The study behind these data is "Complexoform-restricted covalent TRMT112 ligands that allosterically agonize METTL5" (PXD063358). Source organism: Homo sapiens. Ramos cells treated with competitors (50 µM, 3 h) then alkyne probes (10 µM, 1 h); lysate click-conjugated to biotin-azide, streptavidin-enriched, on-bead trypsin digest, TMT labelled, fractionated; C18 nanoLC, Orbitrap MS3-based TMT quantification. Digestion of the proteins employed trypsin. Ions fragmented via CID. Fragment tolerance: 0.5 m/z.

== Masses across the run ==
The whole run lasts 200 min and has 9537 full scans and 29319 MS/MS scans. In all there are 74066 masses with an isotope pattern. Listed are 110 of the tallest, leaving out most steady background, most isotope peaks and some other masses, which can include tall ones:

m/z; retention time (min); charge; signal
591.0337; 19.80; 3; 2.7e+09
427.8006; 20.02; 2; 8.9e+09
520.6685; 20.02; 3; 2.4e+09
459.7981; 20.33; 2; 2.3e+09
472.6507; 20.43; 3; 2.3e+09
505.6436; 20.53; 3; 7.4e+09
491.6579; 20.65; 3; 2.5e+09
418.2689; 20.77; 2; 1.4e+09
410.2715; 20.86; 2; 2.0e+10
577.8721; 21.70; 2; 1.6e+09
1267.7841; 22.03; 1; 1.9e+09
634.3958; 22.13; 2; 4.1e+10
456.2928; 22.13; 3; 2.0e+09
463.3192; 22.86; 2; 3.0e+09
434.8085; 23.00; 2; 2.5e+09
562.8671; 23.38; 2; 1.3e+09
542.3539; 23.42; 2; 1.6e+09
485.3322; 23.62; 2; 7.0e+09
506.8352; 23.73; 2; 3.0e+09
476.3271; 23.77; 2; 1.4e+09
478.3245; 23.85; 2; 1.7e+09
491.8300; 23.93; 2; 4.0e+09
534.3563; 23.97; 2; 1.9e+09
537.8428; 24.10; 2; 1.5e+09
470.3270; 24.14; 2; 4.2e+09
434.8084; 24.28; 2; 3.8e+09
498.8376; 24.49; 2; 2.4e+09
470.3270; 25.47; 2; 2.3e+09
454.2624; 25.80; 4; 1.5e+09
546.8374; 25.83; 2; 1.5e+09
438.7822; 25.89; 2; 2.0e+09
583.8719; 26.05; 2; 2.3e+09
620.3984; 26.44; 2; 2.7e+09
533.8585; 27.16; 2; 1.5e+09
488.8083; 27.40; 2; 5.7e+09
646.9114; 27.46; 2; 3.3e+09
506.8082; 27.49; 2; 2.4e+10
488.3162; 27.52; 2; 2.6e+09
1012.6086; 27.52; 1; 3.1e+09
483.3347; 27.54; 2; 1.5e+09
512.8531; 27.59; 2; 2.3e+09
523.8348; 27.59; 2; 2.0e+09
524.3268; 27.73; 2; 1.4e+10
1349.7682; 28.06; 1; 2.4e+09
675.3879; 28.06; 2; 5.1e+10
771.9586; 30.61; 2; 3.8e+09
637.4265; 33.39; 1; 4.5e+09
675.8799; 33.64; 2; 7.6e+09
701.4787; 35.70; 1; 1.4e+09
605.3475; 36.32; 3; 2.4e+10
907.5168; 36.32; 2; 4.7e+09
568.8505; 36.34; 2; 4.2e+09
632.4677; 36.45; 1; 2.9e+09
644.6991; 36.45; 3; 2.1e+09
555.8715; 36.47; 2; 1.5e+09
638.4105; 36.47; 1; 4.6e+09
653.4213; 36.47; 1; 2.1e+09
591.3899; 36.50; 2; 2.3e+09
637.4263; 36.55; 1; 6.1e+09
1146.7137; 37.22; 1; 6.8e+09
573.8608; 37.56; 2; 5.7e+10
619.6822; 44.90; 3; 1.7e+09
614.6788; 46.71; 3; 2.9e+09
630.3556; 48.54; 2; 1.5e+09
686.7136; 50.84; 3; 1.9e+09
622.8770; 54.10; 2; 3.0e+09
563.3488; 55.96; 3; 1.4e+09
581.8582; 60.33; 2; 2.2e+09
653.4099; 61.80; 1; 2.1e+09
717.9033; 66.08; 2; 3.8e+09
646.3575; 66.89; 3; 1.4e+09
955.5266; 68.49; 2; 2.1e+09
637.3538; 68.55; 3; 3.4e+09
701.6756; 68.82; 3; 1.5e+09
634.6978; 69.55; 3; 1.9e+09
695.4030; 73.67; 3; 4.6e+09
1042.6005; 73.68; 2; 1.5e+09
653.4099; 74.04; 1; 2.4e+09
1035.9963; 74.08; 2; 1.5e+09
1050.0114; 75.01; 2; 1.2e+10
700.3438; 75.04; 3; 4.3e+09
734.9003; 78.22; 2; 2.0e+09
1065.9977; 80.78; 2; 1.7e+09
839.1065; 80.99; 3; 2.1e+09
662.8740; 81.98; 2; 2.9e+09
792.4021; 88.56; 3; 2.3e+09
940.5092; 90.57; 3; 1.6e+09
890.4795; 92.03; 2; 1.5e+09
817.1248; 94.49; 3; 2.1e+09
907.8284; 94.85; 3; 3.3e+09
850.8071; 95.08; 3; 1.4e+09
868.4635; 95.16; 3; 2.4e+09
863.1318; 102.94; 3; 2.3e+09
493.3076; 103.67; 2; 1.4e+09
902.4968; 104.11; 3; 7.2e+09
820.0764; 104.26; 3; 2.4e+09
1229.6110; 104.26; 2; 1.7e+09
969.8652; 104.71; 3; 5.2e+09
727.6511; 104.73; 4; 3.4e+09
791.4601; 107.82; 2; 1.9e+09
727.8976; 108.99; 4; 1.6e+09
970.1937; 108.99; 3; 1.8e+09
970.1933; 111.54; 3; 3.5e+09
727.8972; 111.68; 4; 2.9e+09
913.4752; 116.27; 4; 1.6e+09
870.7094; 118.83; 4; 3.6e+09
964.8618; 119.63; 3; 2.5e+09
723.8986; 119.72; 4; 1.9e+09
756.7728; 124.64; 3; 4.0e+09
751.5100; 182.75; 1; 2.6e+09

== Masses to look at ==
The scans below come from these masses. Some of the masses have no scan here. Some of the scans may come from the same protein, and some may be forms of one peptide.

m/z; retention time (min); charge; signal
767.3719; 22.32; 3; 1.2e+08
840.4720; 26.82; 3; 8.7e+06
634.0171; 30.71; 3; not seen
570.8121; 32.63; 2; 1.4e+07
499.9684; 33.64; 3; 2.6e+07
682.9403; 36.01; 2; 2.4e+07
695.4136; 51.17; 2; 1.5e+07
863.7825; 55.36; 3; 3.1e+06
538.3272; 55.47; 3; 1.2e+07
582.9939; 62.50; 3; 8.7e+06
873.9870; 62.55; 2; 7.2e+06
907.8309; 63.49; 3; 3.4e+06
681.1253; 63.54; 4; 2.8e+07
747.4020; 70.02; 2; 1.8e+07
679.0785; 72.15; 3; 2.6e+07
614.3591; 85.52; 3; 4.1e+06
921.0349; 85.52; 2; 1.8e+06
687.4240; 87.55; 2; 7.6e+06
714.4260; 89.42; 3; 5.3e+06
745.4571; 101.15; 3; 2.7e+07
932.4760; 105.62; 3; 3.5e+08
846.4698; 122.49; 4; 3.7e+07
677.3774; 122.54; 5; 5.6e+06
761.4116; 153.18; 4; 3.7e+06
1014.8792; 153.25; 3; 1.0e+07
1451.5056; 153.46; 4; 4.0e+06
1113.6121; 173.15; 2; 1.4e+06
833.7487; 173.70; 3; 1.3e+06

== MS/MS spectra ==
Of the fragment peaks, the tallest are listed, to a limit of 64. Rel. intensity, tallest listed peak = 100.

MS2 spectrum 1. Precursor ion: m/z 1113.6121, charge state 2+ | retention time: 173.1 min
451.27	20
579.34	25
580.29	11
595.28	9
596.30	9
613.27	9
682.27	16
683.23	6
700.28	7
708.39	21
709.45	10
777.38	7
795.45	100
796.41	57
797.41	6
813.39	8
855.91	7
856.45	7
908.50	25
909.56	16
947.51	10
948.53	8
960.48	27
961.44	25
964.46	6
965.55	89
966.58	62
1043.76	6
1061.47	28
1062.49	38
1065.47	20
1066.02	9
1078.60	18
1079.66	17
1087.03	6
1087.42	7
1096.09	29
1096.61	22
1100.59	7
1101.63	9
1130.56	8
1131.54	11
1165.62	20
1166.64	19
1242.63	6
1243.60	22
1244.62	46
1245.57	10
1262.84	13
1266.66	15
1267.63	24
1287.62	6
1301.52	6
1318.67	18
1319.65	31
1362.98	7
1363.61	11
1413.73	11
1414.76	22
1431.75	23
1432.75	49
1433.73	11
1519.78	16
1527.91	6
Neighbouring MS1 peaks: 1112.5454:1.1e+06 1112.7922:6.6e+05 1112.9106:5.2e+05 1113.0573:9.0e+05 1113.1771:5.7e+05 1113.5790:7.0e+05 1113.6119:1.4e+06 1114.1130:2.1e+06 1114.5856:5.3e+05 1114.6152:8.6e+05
Peak labels:
y1 451.27
y2 579.34
y2 13C 580.29
b6-H2O 595.28
b6-NH3 596.30
b6 613.27
b7-H2O 682.27
b7-H2O 13C 683.23
b7 700.28
y3 708.39
y3 13C 709.45
y4-H2O 777.38
y4 795.45
y4 13C 796.41
b8 813.39
y5 908.50
y5 13C 909.56
y6-H2O 947.51
b9 960.48
y6 965.55
y6 13C 966.58
b10 1061.47
y7 1078.60
b11-H2O 1130.56
y8 1165.62
b12-H2O 1243.60
y9 1266.66
b13 1318.67
y10 1413.73
b14 1431.75
Candidate: (ac)-AALDSLSLFTSLGLSEQK(tmtpro), 99%
From: Glutamine--tRNA ligase (QARS1, P47897)

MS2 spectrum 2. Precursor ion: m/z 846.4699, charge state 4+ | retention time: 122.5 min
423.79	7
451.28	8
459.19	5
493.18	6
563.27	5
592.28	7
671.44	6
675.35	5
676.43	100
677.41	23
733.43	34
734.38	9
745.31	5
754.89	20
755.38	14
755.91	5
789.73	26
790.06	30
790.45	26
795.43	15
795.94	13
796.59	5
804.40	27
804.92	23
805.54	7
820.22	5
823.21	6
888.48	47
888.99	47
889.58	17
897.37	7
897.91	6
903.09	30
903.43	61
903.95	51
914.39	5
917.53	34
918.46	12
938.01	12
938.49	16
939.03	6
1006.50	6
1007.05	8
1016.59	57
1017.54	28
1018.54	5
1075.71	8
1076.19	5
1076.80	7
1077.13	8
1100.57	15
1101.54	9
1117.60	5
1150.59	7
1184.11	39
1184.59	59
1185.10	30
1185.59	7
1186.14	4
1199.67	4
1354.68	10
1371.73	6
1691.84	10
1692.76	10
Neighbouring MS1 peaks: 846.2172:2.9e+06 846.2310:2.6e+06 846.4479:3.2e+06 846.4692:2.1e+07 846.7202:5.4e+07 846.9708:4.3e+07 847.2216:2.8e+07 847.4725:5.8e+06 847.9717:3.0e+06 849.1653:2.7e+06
Peak labels:
b5++ 423.79
y1 451.28
b2 563.27
y14+++ 671.44
y3 or b3 676.43
b4 733.43
b4 13C 734.38
b11++ 754.89
y17+++ 790.06
y11++ or b12-H2O++ 795.43
b12++ 804.40
y12++ 888.48
y21+++ or b21+++ 903.43
b6 917.53
b6 13C 918.46
y13++ 938.49
y14++ 1007.05
b7 1016.59
b7 13C 1017.54
b17++ 1117.60
y7 1150.59
y17++ 1184.59
b10 1371.73
Candidate: (tmtpro)-EELGLAVPEEHVWGLLRPVYDPQK(tmtpro), 99%
From: Mitochondrial coenzyme A diphosphatase NUDT8 (NUDT8, Q8WV74)

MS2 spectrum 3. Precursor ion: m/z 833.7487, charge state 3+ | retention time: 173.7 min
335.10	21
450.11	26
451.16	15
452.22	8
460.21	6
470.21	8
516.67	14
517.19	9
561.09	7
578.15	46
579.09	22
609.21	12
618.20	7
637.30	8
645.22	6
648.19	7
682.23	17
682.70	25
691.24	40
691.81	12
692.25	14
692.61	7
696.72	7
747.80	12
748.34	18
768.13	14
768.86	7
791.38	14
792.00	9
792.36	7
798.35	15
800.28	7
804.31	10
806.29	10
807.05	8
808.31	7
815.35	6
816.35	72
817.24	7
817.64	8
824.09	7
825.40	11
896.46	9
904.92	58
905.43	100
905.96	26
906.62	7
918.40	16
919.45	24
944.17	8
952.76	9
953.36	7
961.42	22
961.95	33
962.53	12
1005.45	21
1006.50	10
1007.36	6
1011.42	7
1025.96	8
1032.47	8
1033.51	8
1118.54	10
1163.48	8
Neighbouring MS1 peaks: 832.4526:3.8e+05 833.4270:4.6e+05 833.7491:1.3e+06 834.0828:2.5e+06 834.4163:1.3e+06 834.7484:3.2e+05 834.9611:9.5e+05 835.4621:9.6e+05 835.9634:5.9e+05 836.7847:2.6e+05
Peak labels:
y2 335.10
y3 450.11
y4-NH3 561.09
y4 578.15
y4 13C 579.09
y5 691.24
b10++ 691.81
b11++ 748.34
b12++ or y13++ 791.38
y6 804.31
b5 806.29
y15++ or b14++ 904.92
y7 918.40
b6 919.45
b15++ 961.95
y8 1005.45
y8 13C 1006.50
b7 1032.47
y9 1118.54
Candidate: (tmtpro)-ADAEDLLDSFLSNILQDC(cam)R, 99%
From: MMS19 nucleotide excision repair protein homolog (MMS19, Q96T76)

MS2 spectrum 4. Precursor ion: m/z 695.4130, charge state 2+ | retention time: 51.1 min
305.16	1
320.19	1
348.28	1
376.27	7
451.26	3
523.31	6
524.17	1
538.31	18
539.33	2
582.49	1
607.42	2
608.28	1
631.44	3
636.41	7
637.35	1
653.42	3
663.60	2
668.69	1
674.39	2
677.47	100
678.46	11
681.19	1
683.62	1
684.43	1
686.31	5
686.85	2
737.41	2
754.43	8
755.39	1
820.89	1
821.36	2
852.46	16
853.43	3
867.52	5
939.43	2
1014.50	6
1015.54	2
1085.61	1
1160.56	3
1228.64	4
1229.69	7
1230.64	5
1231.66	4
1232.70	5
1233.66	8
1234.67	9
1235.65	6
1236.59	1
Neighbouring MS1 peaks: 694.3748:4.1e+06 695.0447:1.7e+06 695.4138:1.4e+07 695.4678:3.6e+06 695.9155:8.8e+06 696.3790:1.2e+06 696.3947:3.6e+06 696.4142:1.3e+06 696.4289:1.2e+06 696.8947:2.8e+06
Peak labels:
a1 348.28
b1 376.27
y1 451.26
b2 523.31
b2 13C 524.17
y2 538.31
y2 13C 539.33
b3 636.41
b3 13C 637.35
precursor-H2O++ 686.31
y4 754.43
y4 13C 755.39
b5 852.46
b5 13C 853.43
y5 867.52
y6 1014.50
y6 13C 1015.54
Candidate: (tmtpro)-AFLESSK(tmtpro), 98%
From: Transcription factor YY2 (YY2, O15391)

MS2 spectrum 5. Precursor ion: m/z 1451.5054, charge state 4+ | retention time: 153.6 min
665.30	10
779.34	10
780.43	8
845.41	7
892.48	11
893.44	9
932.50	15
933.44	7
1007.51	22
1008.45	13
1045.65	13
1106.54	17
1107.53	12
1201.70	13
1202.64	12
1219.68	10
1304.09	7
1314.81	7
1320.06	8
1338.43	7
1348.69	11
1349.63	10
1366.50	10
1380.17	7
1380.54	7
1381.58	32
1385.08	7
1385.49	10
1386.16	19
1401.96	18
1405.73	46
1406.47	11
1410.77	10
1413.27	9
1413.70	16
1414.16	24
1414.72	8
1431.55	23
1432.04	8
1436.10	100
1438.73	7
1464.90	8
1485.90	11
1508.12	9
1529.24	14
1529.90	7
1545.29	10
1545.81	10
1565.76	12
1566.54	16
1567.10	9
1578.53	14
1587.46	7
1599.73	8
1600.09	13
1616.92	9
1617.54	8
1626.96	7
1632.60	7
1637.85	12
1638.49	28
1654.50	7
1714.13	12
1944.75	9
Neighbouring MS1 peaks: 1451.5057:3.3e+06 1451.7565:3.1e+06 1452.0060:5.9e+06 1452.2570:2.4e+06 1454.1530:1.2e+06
Peak labels: no ion series assigned
Candidate: none found

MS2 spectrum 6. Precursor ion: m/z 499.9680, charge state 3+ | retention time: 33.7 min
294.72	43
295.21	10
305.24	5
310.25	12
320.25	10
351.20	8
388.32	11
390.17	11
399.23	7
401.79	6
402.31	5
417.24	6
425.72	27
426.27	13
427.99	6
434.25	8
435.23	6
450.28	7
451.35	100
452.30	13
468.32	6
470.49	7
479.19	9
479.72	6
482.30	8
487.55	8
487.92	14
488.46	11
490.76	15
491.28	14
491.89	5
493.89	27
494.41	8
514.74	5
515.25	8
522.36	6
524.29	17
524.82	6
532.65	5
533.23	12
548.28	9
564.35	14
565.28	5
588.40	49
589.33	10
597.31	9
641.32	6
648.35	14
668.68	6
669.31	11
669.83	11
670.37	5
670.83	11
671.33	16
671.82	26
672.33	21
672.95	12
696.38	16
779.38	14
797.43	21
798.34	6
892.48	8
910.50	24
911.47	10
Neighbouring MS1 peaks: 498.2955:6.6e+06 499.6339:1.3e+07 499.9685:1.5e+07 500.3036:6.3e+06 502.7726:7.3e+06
Peak labels:
y2++ 294.72
y3++ 351.20
b4-H2O++ 390.17
b4++ 399.23
y4++ 401.79
y1 451.35
y1 13C 452.30
b6-H2O++ 515.25
y2 588.40
y2 13C 589.33
b2 597.31
b3 696.38
b4-H2O 779.38
b4 797.43
b4 13C 798.34
b5-H2O 892.48
b5 910.50
b5 13C 911.47
Candidate: (tmtpro)-EYVTLHK(tmtpro), 99%
From: Hormone-sensitive lipase (LIPE, Q05469)

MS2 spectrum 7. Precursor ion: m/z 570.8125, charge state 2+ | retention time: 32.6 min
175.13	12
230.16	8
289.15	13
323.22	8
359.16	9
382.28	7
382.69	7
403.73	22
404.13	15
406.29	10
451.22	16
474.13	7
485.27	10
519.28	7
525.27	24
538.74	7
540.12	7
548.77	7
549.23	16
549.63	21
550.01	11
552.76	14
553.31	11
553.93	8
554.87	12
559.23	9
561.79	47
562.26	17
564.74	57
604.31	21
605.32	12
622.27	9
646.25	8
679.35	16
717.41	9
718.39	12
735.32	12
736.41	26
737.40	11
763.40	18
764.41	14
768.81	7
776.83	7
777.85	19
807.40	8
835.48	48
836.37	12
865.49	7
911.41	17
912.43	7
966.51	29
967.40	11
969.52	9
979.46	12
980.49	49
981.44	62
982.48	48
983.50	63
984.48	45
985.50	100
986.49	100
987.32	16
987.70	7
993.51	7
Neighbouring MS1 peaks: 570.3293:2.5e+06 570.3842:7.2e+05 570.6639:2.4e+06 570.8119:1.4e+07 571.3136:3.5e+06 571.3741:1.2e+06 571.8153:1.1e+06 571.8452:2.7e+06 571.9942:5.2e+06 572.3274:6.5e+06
Peak labels:
y1 175.13
y2-NH3 289.15
b1 406.29
b2 519.28
precursor-H2O++ 561.79
y5 622.27
b3 679.35
b4-H2O or y6-NH3 718.39
y6 735.32
b4 736.41
b4 13C 737.40
a5 807.40
b5 835.48
b5 13C 836.37
b6 966.51
b6 13C 967.40
Candidate: (tmtpro)-TLC(cam)GVMR, 99%
From: Spermatid perinuclear RNA-binding protein (STRBP, Q96SI9)

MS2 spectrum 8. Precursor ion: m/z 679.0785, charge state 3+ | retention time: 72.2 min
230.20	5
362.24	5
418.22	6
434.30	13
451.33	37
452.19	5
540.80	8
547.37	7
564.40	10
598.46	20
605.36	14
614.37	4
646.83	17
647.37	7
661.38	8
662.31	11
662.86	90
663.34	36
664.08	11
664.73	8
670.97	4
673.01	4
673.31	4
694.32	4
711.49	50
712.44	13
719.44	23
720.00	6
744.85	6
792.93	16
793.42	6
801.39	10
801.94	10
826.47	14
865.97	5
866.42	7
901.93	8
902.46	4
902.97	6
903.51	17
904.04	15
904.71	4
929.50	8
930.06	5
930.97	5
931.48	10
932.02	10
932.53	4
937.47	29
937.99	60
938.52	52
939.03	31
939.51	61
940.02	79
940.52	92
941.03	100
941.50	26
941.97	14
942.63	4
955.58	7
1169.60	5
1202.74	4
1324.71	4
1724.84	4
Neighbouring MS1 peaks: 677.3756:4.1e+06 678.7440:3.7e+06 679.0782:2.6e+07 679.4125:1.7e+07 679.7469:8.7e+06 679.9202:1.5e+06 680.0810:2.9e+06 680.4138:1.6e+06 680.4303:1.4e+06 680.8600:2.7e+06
Peak labels:
b1 434.30
y1 451.33
y1 13C 452.19
b4++ 540.80
b2 547.37
y2 598.46
b5++ 605.36
b6++ 662.86
precursor-H2O+++ 673.31
y3 711.49
y3 13C 712.44
b7++ 719.44
y7++ 744.85
b8++ 792.93
y8++ 801.94
y4 826.47
y5-H2O 937.47
y5-NH3 938.52
y5 955.58
b6 1324.71
Candidate: (tmtpro)-ELTK(tmtpro)EDLFK(tmtpro), 99%
From: Sororin (CDCA5, Q96FF9)

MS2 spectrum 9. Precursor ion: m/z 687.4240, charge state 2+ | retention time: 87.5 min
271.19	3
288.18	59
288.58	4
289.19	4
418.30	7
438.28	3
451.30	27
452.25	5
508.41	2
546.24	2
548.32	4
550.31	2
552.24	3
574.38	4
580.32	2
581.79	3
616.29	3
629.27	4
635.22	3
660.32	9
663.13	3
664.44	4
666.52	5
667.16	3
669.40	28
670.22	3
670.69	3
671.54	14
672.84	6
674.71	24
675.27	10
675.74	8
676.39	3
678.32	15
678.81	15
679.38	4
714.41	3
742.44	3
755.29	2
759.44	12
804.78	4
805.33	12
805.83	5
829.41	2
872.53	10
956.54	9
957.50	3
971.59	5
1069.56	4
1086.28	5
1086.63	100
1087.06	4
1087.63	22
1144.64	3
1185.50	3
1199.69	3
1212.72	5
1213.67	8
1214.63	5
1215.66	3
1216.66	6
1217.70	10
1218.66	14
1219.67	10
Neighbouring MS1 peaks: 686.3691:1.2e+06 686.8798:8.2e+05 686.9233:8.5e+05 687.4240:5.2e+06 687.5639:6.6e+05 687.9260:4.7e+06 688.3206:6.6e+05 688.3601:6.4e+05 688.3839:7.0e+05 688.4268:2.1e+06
Peak labels:
y2-NH3 271.19
y2 288.18
b1 418.30
b3 660.32
precursor-H2O++ 678.32
y6 714.41
b4-NH3 742.44
b4 759.44
b5 872.53
y8 956.54
y8 13C 957.50
b6 971.59
b7-NH3 1069.56
b7 1086.63
b8 1199.69
Candidate: (tmtpro)-LNQVLVDIR, 99%
From: Anillin (ANLN, Q9NQW6)

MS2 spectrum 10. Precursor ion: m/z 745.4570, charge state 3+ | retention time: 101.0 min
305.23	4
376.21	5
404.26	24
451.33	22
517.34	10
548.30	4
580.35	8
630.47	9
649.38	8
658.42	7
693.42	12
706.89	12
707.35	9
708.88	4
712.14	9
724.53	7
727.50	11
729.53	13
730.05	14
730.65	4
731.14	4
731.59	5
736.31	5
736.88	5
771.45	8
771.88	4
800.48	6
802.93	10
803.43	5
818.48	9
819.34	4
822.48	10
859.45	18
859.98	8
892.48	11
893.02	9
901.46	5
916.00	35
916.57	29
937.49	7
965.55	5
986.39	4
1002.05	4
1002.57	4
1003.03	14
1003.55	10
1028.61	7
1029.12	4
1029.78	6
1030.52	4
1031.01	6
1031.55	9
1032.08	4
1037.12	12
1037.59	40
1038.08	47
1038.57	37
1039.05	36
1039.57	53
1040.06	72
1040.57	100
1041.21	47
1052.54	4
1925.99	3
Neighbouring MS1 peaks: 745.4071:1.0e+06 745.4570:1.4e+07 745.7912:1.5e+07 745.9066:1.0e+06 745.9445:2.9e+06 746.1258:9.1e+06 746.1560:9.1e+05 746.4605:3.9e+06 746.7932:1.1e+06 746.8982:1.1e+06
Peak labels:
a1 376.21
b1 404.26
y1 451.33
b2 517.34
y2 580.35
b3 630.47
b9++ 649.38
y3 693.42
b10++ 706.89
y9++ 708.88
b4 731.59
b11++ 771.45
b5-H2O 800.48
y11++ 802.93
b5 818.48
b5 13C 819.34
y4 822.48
y12++ 859.45
b13++ 892.48
y13++ 916.00
y5 937.49
b7 1028.61
Candidate: (tmtpro)-VILTSPLIRDELEK(tmtpro), 99%
From: Spermatid perinuclear RNA-binding protein (STRBP, Q96SI9)

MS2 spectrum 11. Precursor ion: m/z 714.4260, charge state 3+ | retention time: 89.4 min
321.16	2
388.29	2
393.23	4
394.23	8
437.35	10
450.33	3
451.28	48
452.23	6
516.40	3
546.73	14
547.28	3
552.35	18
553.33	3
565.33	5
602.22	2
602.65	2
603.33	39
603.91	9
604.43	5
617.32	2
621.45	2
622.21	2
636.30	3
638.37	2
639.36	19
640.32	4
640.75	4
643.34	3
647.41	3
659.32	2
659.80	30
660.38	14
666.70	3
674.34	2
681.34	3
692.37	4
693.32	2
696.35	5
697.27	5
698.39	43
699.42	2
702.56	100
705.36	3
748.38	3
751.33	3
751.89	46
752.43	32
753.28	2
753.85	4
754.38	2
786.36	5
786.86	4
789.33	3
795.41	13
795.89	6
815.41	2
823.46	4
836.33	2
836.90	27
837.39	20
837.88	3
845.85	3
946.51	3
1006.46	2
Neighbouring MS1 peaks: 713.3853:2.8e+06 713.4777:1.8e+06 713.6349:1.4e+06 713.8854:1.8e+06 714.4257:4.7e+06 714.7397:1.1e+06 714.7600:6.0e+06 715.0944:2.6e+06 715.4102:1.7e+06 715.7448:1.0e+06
Peak labels:
y1 451.28
y1 13C 452.23
b8++ 546.73
y2 552.35
y2 13C 553.33
b9++ 603.33
y3 639.36
y3 13C 640.32
b10++ 659.80
y4-H2O 692.37
y4-H2O 13C 693.32
b5 748.38
b12++ 751.89
b13++ 795.41
y5 823.46
b14-H2O++ 836.90
Candidate: (tmtpro)-TVATASQEIIIASTK(tmtpro), 90%
From: Nuclear factor of activated T-cells, cytoplasmic 3 (NFATC3, Q12968)

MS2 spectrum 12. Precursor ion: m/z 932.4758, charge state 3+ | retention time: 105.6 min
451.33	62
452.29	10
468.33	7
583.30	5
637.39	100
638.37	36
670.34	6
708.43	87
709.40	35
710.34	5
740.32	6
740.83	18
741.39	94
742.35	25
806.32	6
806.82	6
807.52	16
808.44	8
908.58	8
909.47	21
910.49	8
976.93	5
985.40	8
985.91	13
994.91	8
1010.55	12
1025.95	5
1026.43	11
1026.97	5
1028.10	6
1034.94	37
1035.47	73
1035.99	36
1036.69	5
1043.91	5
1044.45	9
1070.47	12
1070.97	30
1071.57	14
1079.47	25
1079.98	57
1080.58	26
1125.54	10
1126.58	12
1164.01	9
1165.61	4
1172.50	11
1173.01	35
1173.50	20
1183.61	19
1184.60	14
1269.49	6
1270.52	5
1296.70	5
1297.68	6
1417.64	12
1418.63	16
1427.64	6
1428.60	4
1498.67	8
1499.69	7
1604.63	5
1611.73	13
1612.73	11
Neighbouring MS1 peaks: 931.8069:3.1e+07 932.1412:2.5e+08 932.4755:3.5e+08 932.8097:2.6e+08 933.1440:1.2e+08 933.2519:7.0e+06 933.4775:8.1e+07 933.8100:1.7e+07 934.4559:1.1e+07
Peak labels: no ion series assigned
Candidate: unknown

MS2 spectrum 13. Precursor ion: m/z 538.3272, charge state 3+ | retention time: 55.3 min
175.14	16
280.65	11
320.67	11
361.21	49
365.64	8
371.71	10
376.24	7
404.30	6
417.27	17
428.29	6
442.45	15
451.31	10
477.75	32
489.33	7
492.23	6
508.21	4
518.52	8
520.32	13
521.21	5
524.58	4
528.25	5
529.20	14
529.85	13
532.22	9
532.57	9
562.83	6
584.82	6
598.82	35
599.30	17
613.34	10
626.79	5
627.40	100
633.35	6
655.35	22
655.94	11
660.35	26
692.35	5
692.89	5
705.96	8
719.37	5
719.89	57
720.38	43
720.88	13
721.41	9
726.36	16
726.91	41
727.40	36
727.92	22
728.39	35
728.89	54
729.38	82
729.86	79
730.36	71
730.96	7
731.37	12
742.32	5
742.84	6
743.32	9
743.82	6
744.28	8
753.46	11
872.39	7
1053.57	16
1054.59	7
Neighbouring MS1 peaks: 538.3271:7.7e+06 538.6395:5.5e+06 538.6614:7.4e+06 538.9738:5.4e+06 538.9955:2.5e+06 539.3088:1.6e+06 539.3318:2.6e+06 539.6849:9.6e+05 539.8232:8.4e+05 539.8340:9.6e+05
Peak labels:
y1 175.14
b2++ 280.65
y6++ 365.64
a1 376.24
b1 404.30
y3 417.27
b5++ 442.45
y4-H2O 528.25
y4-NH3 529.20
b8++ 598.82
y5 633.35
b9++ 655.35
b10++ 719.89
b4-NH3 753.46
y9 1053.57
y9 13C 1054.59
Candidate: (tmtpro)-VRPLLPSELER, 99%
From: Kinesin-like protein KIF20A (KIF20A, O95235)

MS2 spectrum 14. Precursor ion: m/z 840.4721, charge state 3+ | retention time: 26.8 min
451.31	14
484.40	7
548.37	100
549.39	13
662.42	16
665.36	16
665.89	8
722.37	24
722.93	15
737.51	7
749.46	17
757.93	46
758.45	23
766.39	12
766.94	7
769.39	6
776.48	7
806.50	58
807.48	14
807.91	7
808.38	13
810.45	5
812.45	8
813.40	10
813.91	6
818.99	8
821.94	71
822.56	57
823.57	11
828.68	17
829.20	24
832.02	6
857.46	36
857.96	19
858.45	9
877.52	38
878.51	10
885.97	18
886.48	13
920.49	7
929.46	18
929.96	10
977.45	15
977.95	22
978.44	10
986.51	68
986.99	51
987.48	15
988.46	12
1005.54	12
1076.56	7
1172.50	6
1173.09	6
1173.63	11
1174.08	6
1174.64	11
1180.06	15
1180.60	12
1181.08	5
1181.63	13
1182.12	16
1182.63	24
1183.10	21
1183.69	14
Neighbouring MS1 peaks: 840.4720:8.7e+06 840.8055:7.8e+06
Peak labels:
y1 451.31
b3++ 484.40
y2 548.37
y2 13C 549.39
y3 662.42
b6++ 665.36
b7++ 722.37
b1 737.51
y4 749.46
b8++ 757.93
y5 806.50
y5 13C 807.48
b9++ 821.94
b10++ 857.46
y6 877.52
y6 13C 878.51
b11++ 885.97
b12-H2O++ 920.49
b12++ 929.46
b13++ 986.51
y7 1005.54
y8 1076.56
y9-NH3 or a5 1173.63
Candidate: (tmtpro)-K(tmtpro)TESFQNAQAGSNPK(tmtpro), 99%
From: A-kinase anchor protein 1, mitochondrial (AKAP1, Q92667)

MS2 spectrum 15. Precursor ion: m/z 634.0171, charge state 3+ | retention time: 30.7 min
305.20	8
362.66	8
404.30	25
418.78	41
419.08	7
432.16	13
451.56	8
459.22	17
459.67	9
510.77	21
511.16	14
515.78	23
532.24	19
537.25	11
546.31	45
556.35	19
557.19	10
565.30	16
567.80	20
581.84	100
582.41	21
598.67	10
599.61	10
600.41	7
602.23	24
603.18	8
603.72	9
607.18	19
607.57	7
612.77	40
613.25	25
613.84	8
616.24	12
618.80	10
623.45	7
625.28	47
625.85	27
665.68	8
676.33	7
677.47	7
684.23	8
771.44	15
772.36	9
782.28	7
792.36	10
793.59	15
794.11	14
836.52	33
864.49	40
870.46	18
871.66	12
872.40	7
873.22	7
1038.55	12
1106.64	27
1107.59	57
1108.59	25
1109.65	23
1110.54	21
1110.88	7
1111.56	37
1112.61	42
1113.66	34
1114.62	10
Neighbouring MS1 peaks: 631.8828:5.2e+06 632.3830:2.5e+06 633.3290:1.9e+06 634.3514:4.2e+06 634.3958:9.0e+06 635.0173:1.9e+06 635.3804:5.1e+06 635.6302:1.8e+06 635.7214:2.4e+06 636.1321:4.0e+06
Peak labels:
y4 459.22
b6++ 515.78
a2 537.25
y5 or y10++ 556.35
b2 or b7++ 565.30
y11++ 625.28
y6 684.23
y7 or b4-H2O 771.44
y8 870.46
y8 13C 871.66
y10 1111.56
Candidate: (tmtpro)-M(ox)LSHQLVSQPGLNR, 98%
From: Mitogen-activated protein kinase kinase kinase kinase 1 (MAP4K1, Q92918)

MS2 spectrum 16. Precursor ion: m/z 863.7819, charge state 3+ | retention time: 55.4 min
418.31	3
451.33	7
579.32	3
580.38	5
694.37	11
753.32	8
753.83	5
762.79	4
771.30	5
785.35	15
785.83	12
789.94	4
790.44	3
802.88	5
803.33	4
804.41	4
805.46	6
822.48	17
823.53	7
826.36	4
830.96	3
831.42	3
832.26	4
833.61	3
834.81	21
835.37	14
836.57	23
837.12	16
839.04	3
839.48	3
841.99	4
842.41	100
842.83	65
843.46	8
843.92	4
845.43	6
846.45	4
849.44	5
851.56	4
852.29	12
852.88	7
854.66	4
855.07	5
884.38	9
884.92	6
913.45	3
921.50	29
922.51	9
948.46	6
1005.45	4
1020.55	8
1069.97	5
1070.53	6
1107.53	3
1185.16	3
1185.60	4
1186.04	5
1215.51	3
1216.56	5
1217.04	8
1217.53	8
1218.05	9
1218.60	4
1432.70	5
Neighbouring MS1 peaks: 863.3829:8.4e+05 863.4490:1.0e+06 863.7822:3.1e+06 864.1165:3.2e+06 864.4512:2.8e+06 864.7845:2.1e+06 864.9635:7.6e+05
Peak labels:
y1 451.33
y7++ 579.32
y2 580.38
y3 694.37
b12++ 785.35
y4-H2O 804.41
y4 822.48
y4 13C 823.53
b13++ 834.81
y12++ 839.04
b5 842.41
b14++ 884.38
b6 913.45
y5 921.50
y5 13C 922.51
b15++ 948.46
b16++ 1005.45
y6 1020.55
b17++ 1069.97
y17++ 1107.53
b11 1432.70
Candidate: (tmtpro)-AAM(ox)FTAGSNFNHVVQNEK(tmtpro), 99%
From: Protein-S-isoprenylcysteine O-methyltransferase (ICMT, O60725)

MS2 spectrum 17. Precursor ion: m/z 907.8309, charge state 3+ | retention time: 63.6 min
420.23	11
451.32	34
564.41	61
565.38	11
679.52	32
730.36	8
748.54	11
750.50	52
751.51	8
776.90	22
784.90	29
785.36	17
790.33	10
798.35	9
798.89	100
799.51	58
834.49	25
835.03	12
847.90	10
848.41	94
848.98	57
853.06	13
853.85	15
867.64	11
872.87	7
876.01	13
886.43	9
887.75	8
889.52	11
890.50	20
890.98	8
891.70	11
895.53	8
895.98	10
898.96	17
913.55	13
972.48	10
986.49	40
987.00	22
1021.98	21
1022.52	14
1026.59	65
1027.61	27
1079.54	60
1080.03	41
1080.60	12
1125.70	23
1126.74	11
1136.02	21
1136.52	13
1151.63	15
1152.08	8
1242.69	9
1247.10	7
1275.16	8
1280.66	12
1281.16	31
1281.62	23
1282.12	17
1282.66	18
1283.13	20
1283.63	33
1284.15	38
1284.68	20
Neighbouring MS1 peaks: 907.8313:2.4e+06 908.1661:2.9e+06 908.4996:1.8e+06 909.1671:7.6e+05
Peak labels:
b1 420.23
y1 451.32
y2 564.41
y2 13C 565.38
y3 679.52
b7++ 730.36
y4 750.50
y4 13C 751.51
b8++ 798.89
b2-H2O 834.49
b9++ 848.41
y12-H2O++ 853.06
y5-H2O 895.53
b10-H2O++ 895.98
y5 913.55
b11++ 986.49
b12++ 1021.98
y6 1026.59
y6 13C 1027.61
b13++ 1079.54
y7 1125.70
y7 13C 1126.74
b14++ 1136.02
y14++ 1151.63
b5 1242.69
Candidate: (tmtpro)-DK(tmtpro)FNEC(cam)GHVLYADIK(tmtpro), 99%
From: Heterogeneous nuclear ribonucleoprotein M (HNRNPM, P52272)

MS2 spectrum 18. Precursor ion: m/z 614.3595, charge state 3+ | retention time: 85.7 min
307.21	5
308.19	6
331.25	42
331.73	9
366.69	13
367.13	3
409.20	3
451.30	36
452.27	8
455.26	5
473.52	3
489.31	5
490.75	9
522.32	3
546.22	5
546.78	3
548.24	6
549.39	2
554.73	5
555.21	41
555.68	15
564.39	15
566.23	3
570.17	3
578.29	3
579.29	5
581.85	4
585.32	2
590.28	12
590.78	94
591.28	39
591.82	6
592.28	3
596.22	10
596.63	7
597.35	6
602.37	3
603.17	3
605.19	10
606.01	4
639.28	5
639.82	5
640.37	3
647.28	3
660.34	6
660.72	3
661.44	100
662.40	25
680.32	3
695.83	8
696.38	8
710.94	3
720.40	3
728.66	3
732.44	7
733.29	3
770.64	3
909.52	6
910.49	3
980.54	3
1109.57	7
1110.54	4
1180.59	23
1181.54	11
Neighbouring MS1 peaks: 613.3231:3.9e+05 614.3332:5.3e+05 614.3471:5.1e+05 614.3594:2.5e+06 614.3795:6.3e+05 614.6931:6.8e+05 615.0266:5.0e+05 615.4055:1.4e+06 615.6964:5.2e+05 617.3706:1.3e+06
Peak labels:
y3++ 331.25
y4++ 366.69
y1 451.30
y1 13C 452.27
b6++ 455.26
b2 489.31
b7++ 490.75
b8++ 555.21
y2 564.39
b9++ 590.78
b10++ 639.28
y3 661.44
y3 13C 662.40
b11++ 695.83
y4 732.44
y4 13C 733.29
b6 909.52
b6 13C 910.49
b7 980.54
b8 1109.57
b8 13C 1110.54
b9 1180.59
b9 13C 1181.54
Candidate: (tmtpro)-ALFGTDAEAPIK(tmtpro), 99%
From: E3 ubiquitin-protein ligase RNF144B (RNF144B, Q7Z419)

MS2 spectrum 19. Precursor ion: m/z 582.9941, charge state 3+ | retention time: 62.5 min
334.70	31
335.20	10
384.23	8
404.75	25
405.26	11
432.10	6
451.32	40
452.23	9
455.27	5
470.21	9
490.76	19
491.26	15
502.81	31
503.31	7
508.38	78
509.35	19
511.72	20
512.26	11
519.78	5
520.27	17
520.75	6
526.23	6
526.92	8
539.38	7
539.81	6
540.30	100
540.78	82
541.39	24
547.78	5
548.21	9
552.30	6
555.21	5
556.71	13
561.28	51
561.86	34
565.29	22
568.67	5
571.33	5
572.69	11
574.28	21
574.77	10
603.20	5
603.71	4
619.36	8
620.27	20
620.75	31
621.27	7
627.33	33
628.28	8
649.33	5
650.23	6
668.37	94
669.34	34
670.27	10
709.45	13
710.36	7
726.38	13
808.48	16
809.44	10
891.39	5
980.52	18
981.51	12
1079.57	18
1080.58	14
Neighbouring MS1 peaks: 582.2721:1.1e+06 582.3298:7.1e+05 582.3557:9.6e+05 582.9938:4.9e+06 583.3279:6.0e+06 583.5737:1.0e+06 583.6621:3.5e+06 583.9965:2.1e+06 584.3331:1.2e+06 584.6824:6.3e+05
Peak labels:
y3++ 334.70
y4++ 384.23
b5++ 404.75
y1 451.32
y1 13C 452.23
y6++ 470.21
b7++ 490.76
y2 508.38
y2 13C 509.35
y7++ 520.27
b8++ 540.30
y8++ 555.21
b9++ 620.75
y3 668.37
y3 13C 669.34
b4 709.45
b4 13C 710.36
b5 808.48
b5 13C 809.44
b7 980.52
b7 13C 981.51
b8 1079.57
b8 13C 1080.58
Candidate: (tmtpro)-GIYAVGDVC(cam)GK(tmtpro), 99%
From: Glutathione reductase, mitochondrial (GSR, P00390)

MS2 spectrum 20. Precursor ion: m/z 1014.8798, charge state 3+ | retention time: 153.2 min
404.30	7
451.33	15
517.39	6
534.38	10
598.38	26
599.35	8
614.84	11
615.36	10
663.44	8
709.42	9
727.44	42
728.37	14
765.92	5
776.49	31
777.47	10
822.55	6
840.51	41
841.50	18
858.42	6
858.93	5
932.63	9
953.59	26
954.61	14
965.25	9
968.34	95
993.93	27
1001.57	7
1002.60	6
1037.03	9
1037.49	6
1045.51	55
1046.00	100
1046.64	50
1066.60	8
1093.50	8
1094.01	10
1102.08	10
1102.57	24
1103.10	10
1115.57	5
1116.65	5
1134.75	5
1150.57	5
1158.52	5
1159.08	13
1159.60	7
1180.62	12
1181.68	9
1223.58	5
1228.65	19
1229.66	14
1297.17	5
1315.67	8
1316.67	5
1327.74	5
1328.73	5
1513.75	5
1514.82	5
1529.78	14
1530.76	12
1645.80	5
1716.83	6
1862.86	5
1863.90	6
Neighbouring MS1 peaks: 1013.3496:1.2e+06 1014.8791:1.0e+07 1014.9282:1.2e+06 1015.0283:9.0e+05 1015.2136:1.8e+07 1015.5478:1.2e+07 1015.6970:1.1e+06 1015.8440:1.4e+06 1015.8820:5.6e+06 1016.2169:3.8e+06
Peak labels:
b1 404.30
y1 451.33
b2 517.39
y2 598.38
y2 13C 599.35
b9++ 614.84
y3-H2O 709.42
y3 727.44
y3 13C 728.37
b5 776.49
b5 13C 777.47
y4-H2O 822.55
y4 840.51
y4 13C 841.50
b14++ 858.42
y5 953.59
y5 13C 954.61
b7 1001.57
b17-H2O++ or b17-NH3++ 1037.03
b17++ 1046.00
y6 1066.60
b18++ 1102.57
b8 1115.57
b19++ 1159.08
y7 1180.62
y7 13C 1181.68
b9 1228.65
b9 13C 1229.66
b10 1315.67
b10 13C 1316.67
y8 1327.74
y8 13C 1328.73
y10 1513.75
y10 13C 1514.82
b12 1529.78
b12 13C 1530.76
b15 1862.86
b15 13C 1863.90
Candidate: (tmtpro)-VLSGDPQNLSDVDAFNLLLEM(ox)K(tmtpro), 99%
From: TraB domain-containing protein (TRABD, Q9H4I3)

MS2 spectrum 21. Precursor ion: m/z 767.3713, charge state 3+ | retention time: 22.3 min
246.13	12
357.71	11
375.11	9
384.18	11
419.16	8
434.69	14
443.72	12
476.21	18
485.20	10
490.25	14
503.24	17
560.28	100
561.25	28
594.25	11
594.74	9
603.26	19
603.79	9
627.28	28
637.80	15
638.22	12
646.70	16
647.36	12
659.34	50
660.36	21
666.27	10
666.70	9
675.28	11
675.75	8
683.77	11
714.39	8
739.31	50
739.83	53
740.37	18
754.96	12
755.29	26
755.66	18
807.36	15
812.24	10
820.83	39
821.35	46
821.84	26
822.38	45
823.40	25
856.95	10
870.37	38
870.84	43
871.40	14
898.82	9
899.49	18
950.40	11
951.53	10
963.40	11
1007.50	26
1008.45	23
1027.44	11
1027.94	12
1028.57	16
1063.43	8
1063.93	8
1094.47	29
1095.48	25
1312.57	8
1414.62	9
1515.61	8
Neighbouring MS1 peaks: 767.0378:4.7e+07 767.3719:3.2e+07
Peak labels: no ion series assigned
Candidate: no peptide assigned

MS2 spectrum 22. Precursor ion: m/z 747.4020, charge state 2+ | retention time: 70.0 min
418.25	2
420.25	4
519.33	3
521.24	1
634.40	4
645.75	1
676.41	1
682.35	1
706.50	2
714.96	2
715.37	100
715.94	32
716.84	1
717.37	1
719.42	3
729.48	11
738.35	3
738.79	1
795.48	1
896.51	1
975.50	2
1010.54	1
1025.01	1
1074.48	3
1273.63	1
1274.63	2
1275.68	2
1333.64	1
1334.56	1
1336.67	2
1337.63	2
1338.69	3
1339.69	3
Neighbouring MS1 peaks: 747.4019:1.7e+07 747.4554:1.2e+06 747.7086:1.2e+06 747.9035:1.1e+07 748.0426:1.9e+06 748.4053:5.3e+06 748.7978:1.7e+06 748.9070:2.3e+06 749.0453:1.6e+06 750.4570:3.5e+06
Peak labels:
b1 420.25
b2 519.33
precursor-H2O++ 738.35
b5 896.51
y8 1074.48
Candidate: (tmtpro)-DVYLTYM(ox)LR, 90%
From: TraB domain-containing protein (TRABD, Q9H4I3)

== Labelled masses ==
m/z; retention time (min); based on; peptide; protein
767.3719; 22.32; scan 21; not assigned; -
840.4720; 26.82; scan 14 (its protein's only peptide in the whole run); (tmtpro)-K(tmtpro)TESFQNAQAGSNPK(tmtpro); AKAP1 (rests on one peptide)
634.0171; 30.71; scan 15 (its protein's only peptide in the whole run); (tmtpro)-M(ox)LSHQLVSQPGLNR; MAP4K1 (rests on one peptide)
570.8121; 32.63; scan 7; (tmtpro)-TLC(cam)GVMR; STRBP
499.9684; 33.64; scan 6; (tmtpro)-EYVTLHK(tmtpro); LIPE
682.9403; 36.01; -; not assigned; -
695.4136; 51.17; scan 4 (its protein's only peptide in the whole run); (tmtpro)-AFLESSK(tmtpro); YY2 (rests on one peptide)
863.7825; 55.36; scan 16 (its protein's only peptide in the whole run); (tmtpro)-AAM(ox)FTAGSNFNHVVQNEK(tmtpro); ICMT (rests on one peptide)
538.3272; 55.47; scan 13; (tmtpro)-VRPLLPSELER; KIF20A
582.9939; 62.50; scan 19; (tmtpro)-GIYAVGDVC(cam)GK(tmtpro); GSR
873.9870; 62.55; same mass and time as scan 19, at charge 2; (tmtpro)-GIYAVGDVC(cam)GK(tmtpro); GSR
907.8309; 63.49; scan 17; (tmtpro)-DK(tmtpro)FNEC(cam)GHVLYADIK(tmtpro); HNRNPM
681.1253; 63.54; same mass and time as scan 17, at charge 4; (tmtpro)-DK(tmtpro)FNEC(cam)GHVLYADIK(tmtpro); HNRNPM
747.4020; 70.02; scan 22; (tmtpro)-DVYLTYM(ox)LR; TRABD
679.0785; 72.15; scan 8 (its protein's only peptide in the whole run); (tmtpro)-ELTK(tmtpro)EDLFK(tmtpro); CDCA5 (rests on one peptide)
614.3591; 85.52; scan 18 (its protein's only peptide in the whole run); (tmtpro)-ALFGTDAEAPIK(tmtpro); RNF144B (rests on one peptide)
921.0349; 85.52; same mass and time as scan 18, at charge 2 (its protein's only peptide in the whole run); (tmtpro)-ALFGTDAEAPIK(tmtpro); RNF144B (rests on one peptide)
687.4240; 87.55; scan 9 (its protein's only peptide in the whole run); (tmtpro)-LNQVLVDIR; ANLN (rests on one peptide)
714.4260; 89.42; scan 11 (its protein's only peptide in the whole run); (tmtpro)-TVATASQEIIIASTK(tmtpro); NFATC3 (rests on one peptide)
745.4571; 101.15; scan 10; (tmtpro)-VILTSPLIRDELEK(tmtpro); STRBP
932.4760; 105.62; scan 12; not assigned; -
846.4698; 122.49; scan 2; (tmtpro)-EELGLAVPEEHVWGLLRPVYDPQK(tmtpro); NUDT8
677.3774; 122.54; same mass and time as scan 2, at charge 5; (tmtpro)-EELGLAVPEEHVWGLLRPVYDPQK(tmtpro); NUDT8
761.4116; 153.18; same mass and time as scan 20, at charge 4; (tmtpro)-VLSGDPQNLSDVDAFNLLLEM(ox)K(tmtpro); TRABD
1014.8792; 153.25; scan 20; (tmtpro)-VLSGDPQNLSDVDAFNLLLEM(ox)K(tmtpro); TRABD
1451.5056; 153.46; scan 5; not assigned; -
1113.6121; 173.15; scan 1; (ac)-AALDSLSLFTSLGLSEQK(tmtpro); QARS1
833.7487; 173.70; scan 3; (tmtpro)-ADAEDLLDSFLSNILQDC(cam)R; MMS19

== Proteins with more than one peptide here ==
- Scans 7 and 10: 2 peptides of Spermatid perinuclear RNA-binding protein (STRBP, Q96SI9). These scans cover residues 81-87 and 162-175 of its 672 residues.
- Scans 20 and 22: 2 peptides of TraB domain-containing protein (TRABD, Q9H4I3). These scans cover residues 29-50 and 260-268 of its 376 residues.